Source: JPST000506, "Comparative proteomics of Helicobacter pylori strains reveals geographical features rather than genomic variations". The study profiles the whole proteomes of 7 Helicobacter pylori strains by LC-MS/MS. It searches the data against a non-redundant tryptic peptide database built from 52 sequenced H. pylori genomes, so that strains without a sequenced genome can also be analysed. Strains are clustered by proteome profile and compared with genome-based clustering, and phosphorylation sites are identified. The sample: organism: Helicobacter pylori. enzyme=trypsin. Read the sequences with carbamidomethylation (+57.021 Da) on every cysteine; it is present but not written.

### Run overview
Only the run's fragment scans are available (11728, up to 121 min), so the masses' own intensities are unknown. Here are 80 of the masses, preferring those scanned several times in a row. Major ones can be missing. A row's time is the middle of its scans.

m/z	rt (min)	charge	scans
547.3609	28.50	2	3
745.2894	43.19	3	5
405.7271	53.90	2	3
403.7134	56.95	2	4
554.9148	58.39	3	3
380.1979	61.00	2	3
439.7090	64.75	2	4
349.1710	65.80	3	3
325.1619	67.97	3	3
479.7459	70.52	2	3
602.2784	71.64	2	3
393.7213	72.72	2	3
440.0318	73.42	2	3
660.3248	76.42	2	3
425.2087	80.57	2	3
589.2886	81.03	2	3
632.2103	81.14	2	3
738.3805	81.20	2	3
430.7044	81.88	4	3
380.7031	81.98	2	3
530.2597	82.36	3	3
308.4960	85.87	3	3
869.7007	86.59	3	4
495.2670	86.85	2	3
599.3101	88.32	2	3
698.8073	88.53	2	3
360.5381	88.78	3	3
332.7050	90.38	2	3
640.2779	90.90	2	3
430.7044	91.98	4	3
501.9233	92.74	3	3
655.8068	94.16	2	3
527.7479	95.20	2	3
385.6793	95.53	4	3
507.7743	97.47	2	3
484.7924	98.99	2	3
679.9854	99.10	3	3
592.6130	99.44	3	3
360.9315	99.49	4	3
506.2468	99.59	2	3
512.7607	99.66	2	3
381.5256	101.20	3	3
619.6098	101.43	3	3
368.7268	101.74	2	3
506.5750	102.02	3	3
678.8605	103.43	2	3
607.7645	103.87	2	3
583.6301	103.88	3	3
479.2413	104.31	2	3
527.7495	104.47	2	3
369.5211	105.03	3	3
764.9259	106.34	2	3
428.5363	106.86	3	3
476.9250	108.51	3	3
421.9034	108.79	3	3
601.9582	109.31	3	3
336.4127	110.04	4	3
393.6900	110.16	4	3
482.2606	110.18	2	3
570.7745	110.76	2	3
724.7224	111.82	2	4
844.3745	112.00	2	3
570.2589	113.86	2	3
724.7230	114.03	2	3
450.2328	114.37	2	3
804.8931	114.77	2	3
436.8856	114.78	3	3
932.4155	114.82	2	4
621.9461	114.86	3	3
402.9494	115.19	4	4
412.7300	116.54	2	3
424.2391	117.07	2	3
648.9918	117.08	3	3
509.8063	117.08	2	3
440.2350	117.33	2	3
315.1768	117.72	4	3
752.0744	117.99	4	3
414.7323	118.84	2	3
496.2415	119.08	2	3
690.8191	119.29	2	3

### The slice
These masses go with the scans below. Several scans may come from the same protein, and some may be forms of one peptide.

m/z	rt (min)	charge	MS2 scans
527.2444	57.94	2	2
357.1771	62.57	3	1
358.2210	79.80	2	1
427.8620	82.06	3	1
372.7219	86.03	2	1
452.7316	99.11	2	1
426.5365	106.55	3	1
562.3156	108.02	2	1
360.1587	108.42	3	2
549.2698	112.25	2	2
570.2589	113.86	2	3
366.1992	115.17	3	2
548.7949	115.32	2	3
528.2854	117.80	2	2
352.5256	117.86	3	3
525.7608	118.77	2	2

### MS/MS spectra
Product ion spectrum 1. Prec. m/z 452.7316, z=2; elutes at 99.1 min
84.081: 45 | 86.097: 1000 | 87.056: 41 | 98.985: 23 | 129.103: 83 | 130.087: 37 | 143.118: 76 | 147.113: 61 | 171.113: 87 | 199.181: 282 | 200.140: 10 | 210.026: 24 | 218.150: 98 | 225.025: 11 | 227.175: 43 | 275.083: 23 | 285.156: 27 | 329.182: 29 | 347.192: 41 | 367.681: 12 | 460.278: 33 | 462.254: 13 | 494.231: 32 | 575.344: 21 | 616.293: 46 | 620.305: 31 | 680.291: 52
Marked peaks:
mz,ion
84.081,Imm-K-NH3
86.097,Imm-L/I
87.056,Imm-N
129.103,y1-H2O
130.087,y1-NH3
143.118,a2
147.113,y1
171.113,b2
200.140,y2-H2O
218.150,y2
275.083,internal-NC
285.156,b3
329.182,y3-H2O
347.192,y3
367.681,y6 2+
460.278,y4
620.305,y5
Hits:
* LGNCLEAK (confident)

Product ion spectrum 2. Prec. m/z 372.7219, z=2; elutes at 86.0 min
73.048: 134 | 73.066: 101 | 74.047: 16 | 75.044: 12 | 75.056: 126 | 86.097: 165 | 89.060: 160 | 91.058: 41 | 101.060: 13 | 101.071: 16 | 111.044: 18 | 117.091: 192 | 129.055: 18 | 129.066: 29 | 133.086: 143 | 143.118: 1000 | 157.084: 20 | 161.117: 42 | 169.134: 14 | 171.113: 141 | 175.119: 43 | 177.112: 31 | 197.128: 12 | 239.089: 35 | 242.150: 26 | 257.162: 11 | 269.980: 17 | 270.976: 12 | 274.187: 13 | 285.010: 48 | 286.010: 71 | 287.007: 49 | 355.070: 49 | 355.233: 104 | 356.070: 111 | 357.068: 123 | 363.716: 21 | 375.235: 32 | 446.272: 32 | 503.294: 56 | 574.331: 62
Marked peaks:
mz,ion
86.097,Imm-L/I
101.071,internal-AG-CO
129.066,internal-AG
143.118,a2
171.113,b2
175.119,y1
242.150,b3
257.162,y2-NH3
274.187,y2
363.716,precursor-H2O 2+
375.235,y3
446.272,y4
503.294,y5
574.331,y6
Hits:
* GIAGATVR (confident)

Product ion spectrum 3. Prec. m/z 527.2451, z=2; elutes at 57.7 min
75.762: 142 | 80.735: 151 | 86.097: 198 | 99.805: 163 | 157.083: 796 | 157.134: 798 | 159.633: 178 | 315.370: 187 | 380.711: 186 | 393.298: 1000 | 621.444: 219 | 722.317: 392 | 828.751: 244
Marked peaks:
mz,ion
86.097,Imm-L/I
157.134,a2
722.317,y6
Hits:
* ALM[Oxidation]GTNM[Oxidation]QR (possible)

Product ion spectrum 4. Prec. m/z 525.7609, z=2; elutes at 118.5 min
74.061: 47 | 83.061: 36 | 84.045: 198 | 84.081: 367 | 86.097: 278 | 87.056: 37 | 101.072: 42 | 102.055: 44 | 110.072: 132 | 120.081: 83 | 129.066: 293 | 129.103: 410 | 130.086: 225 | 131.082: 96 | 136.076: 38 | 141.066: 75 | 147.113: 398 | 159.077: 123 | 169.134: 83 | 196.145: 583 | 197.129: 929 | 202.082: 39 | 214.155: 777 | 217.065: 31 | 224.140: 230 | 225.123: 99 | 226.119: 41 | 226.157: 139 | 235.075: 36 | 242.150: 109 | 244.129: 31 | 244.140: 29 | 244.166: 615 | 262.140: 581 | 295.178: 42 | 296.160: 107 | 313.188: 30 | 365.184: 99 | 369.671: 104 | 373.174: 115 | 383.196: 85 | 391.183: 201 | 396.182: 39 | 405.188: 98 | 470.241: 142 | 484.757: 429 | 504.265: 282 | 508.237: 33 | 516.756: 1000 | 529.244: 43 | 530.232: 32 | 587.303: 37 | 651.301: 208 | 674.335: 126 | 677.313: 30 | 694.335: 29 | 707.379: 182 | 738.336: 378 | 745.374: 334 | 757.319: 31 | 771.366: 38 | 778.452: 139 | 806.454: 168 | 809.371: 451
Marked peaks:
mz,ion
84.045,Imm-E-H2O
84.081,Imm-K-NH3
86.097,Imm-L/I
101.072,a1
102.055,Imm-E
129.103,y1-H2O
130.086,y1-NH3
131.082,internal-AS-CO
141.066,internal-AS-H2O
147.113,y1
159.077,internal-AS
214.155,a2
217.065,internal-SM[Oxidation]-H2O
224.140,b2-H2O
225.123,b2-NH3
235.075,internal-SM[Oxidation]
242.150,b2
244.129,y2-H2O
262.140,y2
295.178,b3-H2O
296.160,b3-NH3
313.188,b3
369.671,y6 2+
373.174,y3-H2O
383.196,b4-NH3
391.183,y3
396.182,y7-H2O 2+
405.188,y7 2+
504.265,y4
516.756,precursor-H2O 2+
529.244,b5-H2O
530.232,b5-NH3
587.303,y5-CH4SO
651.301,y5
674.335,y6-CH4SO
738.336,y6
745.374,y7-CH4SO
771.366,b7-H2O
809.371,y7
Hits:
* QIASM[Oxidation]LEDK (confident)

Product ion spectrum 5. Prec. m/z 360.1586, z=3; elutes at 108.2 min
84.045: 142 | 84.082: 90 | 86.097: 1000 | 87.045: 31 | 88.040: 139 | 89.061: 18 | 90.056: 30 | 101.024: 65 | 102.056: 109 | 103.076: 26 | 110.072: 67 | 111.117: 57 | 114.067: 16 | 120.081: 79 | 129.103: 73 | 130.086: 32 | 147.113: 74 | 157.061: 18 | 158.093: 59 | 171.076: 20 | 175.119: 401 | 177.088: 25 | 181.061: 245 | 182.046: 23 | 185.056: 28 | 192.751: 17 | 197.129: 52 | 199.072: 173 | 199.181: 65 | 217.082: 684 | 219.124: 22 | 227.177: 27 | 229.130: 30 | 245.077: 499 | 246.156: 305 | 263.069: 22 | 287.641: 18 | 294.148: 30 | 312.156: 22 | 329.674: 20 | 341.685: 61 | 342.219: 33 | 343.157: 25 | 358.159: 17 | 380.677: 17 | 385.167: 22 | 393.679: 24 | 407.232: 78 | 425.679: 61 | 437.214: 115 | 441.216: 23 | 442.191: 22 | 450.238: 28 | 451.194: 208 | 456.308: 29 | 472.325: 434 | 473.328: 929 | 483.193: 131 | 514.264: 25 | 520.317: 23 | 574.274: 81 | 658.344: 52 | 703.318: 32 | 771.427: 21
Marked peaks:
mz,ion
84.045,Imm-E-H2O
86.097,Imm-L/I
88.040,Imm-D
102.056,Imm-E
110.072,Imm-H
120.081,Imm-F
158.093,y1-NH3
175.119,y1
287.641,y4 2+
312.156,b3-CH4SO
343.157,y5-H2O 2+
393.679,y6-CH4SO 2+
425.679,y6 2+
437.214,y3
451.194,y7-CH4SO 2+
483.193,y7 2+
574.274,y4
703.318,y5
Hits:
* LDM[Oxidation]EHFDR (confident)

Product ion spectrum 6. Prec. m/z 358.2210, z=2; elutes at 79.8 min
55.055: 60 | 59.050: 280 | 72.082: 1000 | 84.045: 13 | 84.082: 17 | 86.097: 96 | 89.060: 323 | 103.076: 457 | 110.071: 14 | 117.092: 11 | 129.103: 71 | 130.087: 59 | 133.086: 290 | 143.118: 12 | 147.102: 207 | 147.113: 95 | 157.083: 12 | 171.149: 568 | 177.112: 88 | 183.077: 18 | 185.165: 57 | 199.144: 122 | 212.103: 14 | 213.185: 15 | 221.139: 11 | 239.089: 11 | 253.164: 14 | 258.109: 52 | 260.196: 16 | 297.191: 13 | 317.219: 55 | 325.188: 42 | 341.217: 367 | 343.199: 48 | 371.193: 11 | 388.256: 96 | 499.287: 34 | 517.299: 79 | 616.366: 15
Marked peaks:
mz,ion
72.082,Imm-V
84.045,Imm-E-H2O
84.082,Imm-K-NH3
86.097,Imm-L/I
129.103,y1-H2O
130.087,y1-NH3
147.113,y1
171.149,a2
199.144,b2
258.109,internal-EAG
260.196,y2
317.219,y3
371.193,internal-EAGI
388.256,y4
499.287,y5-H2O
517.299,y5
616.366,y6
Hits:
* VVEAGIK (confident)

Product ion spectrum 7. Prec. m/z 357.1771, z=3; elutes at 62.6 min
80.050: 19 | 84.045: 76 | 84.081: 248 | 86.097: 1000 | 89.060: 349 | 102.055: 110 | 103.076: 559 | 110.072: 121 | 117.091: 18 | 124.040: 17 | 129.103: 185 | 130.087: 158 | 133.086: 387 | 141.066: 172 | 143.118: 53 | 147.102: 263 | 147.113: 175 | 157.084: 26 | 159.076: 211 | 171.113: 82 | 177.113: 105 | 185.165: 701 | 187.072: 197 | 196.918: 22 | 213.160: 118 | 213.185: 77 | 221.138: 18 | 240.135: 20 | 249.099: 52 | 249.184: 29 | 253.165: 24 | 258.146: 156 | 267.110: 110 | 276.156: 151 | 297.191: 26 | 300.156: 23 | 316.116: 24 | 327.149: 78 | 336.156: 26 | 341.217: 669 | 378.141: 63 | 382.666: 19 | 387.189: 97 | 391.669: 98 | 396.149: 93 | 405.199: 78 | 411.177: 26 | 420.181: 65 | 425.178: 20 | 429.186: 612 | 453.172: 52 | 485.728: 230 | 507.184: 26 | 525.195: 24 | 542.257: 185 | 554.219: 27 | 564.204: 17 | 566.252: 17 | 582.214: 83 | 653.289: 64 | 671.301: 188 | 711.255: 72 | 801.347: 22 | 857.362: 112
Marked peaks:
mz,ion
84.045,Imm-E-H2O
84.081,Imm-K-NH3
86.097,Imm-L/I
102.055,Imm-E
110.072,Imm-H
129.103,y1-H2O
130.087,y1-NH3
143.118,internal-LG-CO
147.113,y1
159.076,internal-GE-CO
171.113,internal-LG
185.165,a2
187.072,internal-GE
213.160,b2
249.099,internal-EH-H2O
258.146,y2-H2O
267.110,internal-EH
276.156,y2
300.156,internal-LGE
316.116,internal-GEE
327.149,y5-H2O 2+
336.156,y5 2+
378.141,internal-EEH-H2O
387.189,y3-H2O
391.669,y6-H2O 2+
396.149,internal-EEH
405.199,y3
420.181,y7-H2O 2+
429.186,y7 2+
453.172,internal-GEEH
485.728,y8 2+
525.195,internal-EEHE
542.257,y4
653.289,y5-H2O
671.301,y5
857.362,y7
Hits:
* VLGEEHEEK (confident)

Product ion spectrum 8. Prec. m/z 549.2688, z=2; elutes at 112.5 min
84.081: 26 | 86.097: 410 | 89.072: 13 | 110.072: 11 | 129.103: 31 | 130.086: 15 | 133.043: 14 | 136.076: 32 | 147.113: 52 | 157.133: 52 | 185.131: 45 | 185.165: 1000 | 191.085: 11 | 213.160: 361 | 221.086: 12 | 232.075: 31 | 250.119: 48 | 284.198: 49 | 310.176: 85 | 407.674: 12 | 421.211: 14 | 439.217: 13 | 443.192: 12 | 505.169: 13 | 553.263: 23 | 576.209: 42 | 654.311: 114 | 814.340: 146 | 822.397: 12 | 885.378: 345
Marked peaks:
mz,ion
84.081,Imm-K-NH3
86.097,Imm-L/I
129.103,y1-H2O
130.086,y1-NH3
133.043,Imm-C(cam)
136.076,Imm-Y
147.113,y1
185.165,a2
213.160,b2
232.075,internal-AC
284.198,b3
310.176,y2
407.674,y6 2+
421.211,y3-H2O
439.217,y3
443.192,y7 2+
505.169,internal-CTNE
553.263,y4
654.311,y5
814.340,y6
885.378,y7
Hits:
* VLACTNEYK (confident)

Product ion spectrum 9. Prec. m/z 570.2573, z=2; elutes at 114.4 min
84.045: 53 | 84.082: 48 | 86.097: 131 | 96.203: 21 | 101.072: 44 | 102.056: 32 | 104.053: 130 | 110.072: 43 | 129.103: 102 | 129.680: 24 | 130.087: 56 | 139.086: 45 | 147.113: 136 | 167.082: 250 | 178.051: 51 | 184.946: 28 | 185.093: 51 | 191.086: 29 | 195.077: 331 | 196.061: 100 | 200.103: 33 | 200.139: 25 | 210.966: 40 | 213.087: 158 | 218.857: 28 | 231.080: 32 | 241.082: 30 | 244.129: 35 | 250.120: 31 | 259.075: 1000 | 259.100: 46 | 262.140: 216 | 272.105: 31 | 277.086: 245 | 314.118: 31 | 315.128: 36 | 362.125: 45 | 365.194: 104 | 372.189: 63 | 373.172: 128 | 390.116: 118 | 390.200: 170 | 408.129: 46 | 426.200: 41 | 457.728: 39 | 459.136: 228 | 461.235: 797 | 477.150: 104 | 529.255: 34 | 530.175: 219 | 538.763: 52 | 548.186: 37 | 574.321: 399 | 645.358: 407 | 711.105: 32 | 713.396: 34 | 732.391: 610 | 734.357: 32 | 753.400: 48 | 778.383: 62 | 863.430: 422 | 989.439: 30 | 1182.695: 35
Marked peaks:
mz,ion
84.045,Imm-E-H2O
84.082,Imm-K-NH3
86.097,Imm-L/I
101.072,Imm-Q
102.056,a1
104.053,Imm-M
129.103,y1-H2O
130.087,y1-NH3
147.113,y1
200.103,internal-AQ
213.087,b2-CH4SO
244.129,y2-H2O
259.075,b2-H2O
262.140,y2
277.086,b2
315.128,internal-AQD
372.189,y3-H2O
373.172,y3-NH3
390.116,b3-H2O
390.200,y3
408.129,b3
461.235,y4
477.150,b4-H2O
548.186,b5-H2O
574.321,y5
645.358,y6
732.391,y7
863.430,y8
Hits:
* EM[Oxidation]MSAIAQDK (confident)

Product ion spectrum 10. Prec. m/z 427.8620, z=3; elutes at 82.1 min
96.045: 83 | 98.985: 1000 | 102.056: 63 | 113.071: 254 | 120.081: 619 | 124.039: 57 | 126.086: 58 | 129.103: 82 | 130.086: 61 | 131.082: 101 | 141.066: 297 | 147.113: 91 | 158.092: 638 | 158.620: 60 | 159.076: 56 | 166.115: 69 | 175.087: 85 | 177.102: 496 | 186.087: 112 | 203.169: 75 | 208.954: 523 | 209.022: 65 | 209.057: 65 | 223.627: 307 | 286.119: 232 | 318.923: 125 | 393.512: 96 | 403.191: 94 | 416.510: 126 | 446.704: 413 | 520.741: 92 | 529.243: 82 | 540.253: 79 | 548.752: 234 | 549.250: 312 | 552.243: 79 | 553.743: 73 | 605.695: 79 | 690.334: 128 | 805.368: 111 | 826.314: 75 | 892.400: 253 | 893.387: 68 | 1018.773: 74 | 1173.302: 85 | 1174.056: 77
Marked peaks:
mz,ion
102.056,Imm-E
120.081,Imm-F
129.103,y1-H2O
130.086,y1-NH3
147.113,y1
158.092,a2
186.087,b2
403.191,y6 2+
446.704,y7 2+
548.752,y9 2+
549.250,y9 2+ isotope
805.368,y6
892.400,y7
Hits:
* NAGFSDEEREK (confident)

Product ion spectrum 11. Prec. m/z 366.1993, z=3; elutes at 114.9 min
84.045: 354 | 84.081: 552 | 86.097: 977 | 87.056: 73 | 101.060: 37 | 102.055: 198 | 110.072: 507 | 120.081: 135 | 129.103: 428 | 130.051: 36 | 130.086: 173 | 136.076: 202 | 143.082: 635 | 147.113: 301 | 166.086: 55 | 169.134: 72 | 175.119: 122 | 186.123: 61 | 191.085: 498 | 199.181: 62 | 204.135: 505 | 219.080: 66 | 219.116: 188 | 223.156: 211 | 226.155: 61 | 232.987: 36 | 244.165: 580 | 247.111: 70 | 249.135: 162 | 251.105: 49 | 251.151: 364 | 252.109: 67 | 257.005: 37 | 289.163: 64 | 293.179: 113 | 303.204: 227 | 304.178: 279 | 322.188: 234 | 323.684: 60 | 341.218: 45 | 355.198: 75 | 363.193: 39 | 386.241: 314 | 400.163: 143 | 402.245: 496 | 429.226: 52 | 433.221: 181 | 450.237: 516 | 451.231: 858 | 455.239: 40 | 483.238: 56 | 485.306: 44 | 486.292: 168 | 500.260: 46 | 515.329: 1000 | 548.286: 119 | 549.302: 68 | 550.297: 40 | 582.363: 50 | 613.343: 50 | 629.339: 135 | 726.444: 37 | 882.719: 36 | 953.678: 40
Marked peaks:
mz,ion
84.045,Imm-E-H2O
84.081,Imm-K-NH3
86.097,Imm-L/I
102.055,Imm-E
110.072,Imm-H
129.103,y1-H2O
130.086,y1-NH3
147.113,y1
186.123,y2-H2O
204.135,y2
219.116,internal-VM[Oxidation]-CO
223.156,a2
247.111,internal-VM[Oxidation]
251.151,b2
303.204,y3
304.178,b3-H2O
322.188,b3
323.684,y6 2+
386.241,y4-CH4SO
433.221,b4-H2O
450.237,y4
451.231,b4
485.306,y5-CH4SO
548.286,b5
549.302,y5
582.363,y6-CH4SO
629.339,b6-H2O
Hits:
* HLAEPVM[Oxidation]VGK (confident)
Looks chimeric with: KHYAILEPK, charge 3, m/z 366.88; its peaks: y2 244.165, b3 429.226, y4 486.292, b4 500.260, b5 613.343

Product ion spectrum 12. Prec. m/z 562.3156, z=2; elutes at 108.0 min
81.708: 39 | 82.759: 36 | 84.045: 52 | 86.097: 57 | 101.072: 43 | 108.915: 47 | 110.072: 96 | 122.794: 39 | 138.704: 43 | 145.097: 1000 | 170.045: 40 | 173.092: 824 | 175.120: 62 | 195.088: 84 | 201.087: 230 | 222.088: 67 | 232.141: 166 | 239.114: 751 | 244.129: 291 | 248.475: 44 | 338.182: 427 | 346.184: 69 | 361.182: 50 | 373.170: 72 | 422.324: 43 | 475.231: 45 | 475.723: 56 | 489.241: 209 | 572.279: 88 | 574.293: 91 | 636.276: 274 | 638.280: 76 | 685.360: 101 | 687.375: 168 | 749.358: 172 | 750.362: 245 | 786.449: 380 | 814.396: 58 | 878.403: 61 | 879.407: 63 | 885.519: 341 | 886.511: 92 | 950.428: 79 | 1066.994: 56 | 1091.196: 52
Marked peaks:
mz,ion
84.045,Imm-E-H2O
86.097,Imm-L/I
110.072,Imm-H
175.120,y1
232.141,y2
239.114,b2
338.182,b3
346.184,y3
475.231,y4
574.293,y5
687.375,y6
786.449,y7
885.519,y8
Hits:
* THVVLVENGR (confident)
Looks chimeric with: TAAELM[Oxidation]QEGR, charge 2, m/z 561.27; its peaks: b2 173.092, b3 244.129, y3 361.182, b4 373.170, y4 489.241, y5 636.276, y6 749.358, y7 878.403

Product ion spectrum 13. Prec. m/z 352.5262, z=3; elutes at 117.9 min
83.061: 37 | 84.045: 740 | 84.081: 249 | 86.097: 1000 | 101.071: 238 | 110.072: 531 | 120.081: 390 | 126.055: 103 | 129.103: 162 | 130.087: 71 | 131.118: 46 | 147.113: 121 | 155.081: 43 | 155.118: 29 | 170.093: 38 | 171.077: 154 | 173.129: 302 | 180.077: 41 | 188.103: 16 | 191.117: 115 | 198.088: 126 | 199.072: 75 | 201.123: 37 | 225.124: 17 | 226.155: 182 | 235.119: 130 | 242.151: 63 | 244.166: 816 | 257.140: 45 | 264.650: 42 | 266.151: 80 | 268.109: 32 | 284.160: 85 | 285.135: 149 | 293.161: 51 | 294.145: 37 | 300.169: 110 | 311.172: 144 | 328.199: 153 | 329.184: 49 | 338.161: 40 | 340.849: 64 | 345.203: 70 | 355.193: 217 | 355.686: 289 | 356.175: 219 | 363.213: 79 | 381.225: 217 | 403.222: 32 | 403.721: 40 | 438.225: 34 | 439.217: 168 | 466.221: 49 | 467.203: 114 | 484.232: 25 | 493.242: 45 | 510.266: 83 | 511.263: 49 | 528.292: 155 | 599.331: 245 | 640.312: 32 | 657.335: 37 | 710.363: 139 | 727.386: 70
Marked peaks:
mz,ion
84.045,Imm-Q-NH3
84.081,Imm-K-NH3
86.097,Imm-L/I
101.071,a1
110.072,Imm-H
120.081,Imm-F
129.103,y1-H2O
130.087,y1-NH3
147.113,y1
173.129,internal-SI-CO
188.103,a2
191.117,y3 2+
198.088,b2-H2O
199.072,b2-NH3
201.123,internal-SI
226.155,y2-H2O
235.119,internal-HP
242.151,internal-IQ
244.166,y2
257.140,internal-FH-CO
264.650,y4 2+
285.135,internal-FH
300.169,y5 2+
311.172,b3-H2O
329.184,b3
355.686,y6-NH3 2+
356.175,internal-AFH
363.213,y3-H2O
381.225,y3
484.232,internal-QAFH
510.266,b5-H2O
511.263,y4-NH3
528.292,y4
599.331,y5
657.335,b6-H2O
710.363,y6-NH3
727.386,y6
Hits:
* QSIQAFHPK (confident)

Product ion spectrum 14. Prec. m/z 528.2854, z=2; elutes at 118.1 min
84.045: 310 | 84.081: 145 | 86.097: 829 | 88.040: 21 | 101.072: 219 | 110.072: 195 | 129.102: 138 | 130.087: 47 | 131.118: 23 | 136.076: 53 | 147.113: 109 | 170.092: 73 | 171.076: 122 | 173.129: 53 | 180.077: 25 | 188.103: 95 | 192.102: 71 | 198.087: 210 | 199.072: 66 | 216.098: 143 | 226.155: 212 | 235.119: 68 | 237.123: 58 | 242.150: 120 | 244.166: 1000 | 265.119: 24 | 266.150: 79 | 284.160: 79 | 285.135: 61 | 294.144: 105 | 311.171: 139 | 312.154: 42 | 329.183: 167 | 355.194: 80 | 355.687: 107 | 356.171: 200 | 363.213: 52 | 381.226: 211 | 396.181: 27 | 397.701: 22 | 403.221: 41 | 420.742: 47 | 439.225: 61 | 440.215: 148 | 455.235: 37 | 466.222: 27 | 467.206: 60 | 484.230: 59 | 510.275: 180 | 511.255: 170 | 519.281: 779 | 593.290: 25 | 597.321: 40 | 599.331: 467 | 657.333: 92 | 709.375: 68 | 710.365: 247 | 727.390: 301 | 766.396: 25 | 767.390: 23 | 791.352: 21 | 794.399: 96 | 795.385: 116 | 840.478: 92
The same neutral mass as scan 13, at another charge and at about the same time. Recurring here: scan 13's b3, y1, y2, y3, y5 and y6.
Marked peaks:
mz,ion
84.045,Imm-Q-NH3
84.081,Imm-K-NH3
86.097,Imm-L/I
101.072,a1
110.072,Imm-H
129.102,y1-H2O
130.087,y1-NH3
147.113,y1
188.103,a2
198.087,b2-H2O
199.072,b2-NH3
216.098,b2
226.155,y2-H2O
235.119,internal-HP
242.150,internal-IQ
244.166,y2
285.135,internal-FH
311.171,b3-H2O
312.154,b3-NH3
329.183,b3
355.687,y6-NH3 2+
356.171,internal-AFH
363.213,y3-H2O
381.226,y3
397.701,b7-H2O 2+
420.742,y7 2+
440.215,b4-NH3
455.235,b8 2+
484.230,internal-QAFH
511.255,b5-NH3
519.281,precursor-H2O 2+
599.331,y5
657.333,b6-H2O
710.365,y6-NH3
727.390,y6
794.399,b7-H2O
795.385,b7-NH3
840.478,y7
Hits:
* QSIQAFHPK (confident)

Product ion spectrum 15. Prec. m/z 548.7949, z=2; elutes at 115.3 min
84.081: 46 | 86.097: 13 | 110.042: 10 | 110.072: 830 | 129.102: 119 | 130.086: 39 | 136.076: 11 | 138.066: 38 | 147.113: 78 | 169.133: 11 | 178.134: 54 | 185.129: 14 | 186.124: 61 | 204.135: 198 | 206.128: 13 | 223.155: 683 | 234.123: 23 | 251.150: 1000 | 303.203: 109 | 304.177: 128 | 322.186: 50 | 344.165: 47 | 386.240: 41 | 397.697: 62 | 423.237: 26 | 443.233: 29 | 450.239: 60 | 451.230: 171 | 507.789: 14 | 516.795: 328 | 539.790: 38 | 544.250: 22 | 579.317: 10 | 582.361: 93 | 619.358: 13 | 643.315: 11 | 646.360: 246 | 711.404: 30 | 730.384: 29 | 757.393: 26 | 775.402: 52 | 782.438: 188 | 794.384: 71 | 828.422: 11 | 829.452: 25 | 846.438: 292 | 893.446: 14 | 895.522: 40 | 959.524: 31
Same neutral mass as scan 11, in a different charge state and at about the same time. Shared peaks include scan 11's b2, b3, b4, y1, y2, y3 and y4.
Marked peaks:
mz,ion
84.081,Imm-K-NH3
86.097,Imm-L/I
110.072,Imm-H
129.102,y1-H2O
130.086,y1-NH3
147.113,y1
185.129,internal-LA
186.124,y2-H2O
204.135,y2
223.155,a2
251.150,b2
303.203,y3
304.177,b3-H2O
322.186,b3
344.165,internal-PVM[Oxidation]
386.240,y4-CH4SO
397.697,b7 2+
423.237,a4
443.233,internal-PVM[Oxidation]V
450.239,y4
451.230,b4
516.795,precursor-CH4SO 2+
539.790,precursor-H2O 2+
582.361,y6-CH4SO
646.360,y6
711.404,y7-CH4SO
730.384,b7-CH4SO
757.393,y7-H2O
775.402,y7
782.438,y8-CH4SO
794.384,b7
828.422,y8-H2O
829.452,b8-CH4SO
846.438,y8
895.522,y9-CH4SO
959.524,y9
Hits:
* HLAEPVM[Oxidation]VGK (confident)

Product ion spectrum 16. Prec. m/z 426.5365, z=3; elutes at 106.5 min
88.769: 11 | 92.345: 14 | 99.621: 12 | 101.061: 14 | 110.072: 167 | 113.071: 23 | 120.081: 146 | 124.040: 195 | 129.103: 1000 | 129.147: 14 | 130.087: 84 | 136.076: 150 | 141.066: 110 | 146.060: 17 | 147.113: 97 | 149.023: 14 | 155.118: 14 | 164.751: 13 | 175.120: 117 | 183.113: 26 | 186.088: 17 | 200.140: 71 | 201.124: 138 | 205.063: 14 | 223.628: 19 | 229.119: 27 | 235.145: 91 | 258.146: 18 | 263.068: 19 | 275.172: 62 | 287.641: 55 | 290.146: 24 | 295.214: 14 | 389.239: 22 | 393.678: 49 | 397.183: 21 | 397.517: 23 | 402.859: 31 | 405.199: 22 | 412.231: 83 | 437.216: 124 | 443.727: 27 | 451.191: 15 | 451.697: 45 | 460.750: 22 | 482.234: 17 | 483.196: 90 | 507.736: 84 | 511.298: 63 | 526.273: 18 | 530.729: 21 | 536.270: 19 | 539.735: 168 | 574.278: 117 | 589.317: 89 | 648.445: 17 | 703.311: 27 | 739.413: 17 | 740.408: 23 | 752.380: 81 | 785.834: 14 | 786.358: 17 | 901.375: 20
Compared with scan 5, the neutral mass is about 199.13 Da heavier. Shared peaks include scan 5's y1, y3, y4, y4 2+, y5 and y7 2+.
Marked peaks:
mz,ion
110.072,Imm-H
120.081,Imm-F
175.120,y1
183.113,b2-NH3
200.140,b2
287.641,y4 2+
290.146,y2
295.214,b3-H2O
402.859,y9 3+
437.216,y3
483.196,y7 2+
507.736,y8-CH4SO 2+
530.729,y8-H2O 2+
539.735,y8 2+
574.278,y4
703.311,y5
786.358,y6-CH4SO
901.375,y7-CH4SO
Hits:
* AKLDM[Oxidation]EHFDR (confident)
Looks chimeric with: GM[Oxidation]GGAM[Oxidation]DLVHGAK, charge 3, m/z 425.87; its peaks: y1 147.113, b2 205.063, y3 275.172, y4 412.231, y5 511.298, y7 739.413

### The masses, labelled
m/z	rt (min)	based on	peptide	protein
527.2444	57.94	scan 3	ALM[Oxidation]GTNM[Oxidation]QR (uncertain)	rpoBC, if the peptide is right
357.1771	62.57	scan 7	VLGEEHEEK	rpoBC
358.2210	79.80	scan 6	VVEAGIK	rpoBC
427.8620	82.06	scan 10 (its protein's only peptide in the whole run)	NAGFSDEEREK	Exodeoxyribonuclease III (A0AB36S204) (rests on one peptide)
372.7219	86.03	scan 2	GIAGATVR	cheAY
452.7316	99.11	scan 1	LGNCLEAK	ATP-dependent nuclease subunit B (A0A438ZPD7)
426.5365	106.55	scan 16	AKLDM[Oxidation]EHFDR	rpoBC
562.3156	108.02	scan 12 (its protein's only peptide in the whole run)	THVVLVENGR	a variant or close relative of miaB (rests on one peptide)
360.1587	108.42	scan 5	LDM[Oxidation]EHFDR	rpoBC
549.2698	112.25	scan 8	VLACTNEYK	atpG
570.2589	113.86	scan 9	EM[Oxidation]MSAIAQDK	a variant or close relative of rpoBC
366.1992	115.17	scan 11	HLAEPVM[Oxidation]VGK	rpoBC
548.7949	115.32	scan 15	HLAEPVM[Oxidation]VGK	rpoBC
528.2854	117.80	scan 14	QSIQAFHPK	rpoBC
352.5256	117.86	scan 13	QSIQAFHPK	rpoBC
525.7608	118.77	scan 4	QIASM[Oxidation]LEDK	a variant or close relative of rpoBC

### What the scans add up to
- Scans 4, 5, 6, 7, 9, 11, 13, 14, 15 and 16: 8 peptides of Bifunctional DNA-directed RNA polymerase subunit beta-beta' (rpoBC, O25806) or of its close relatives. Scan 3 may belong here too.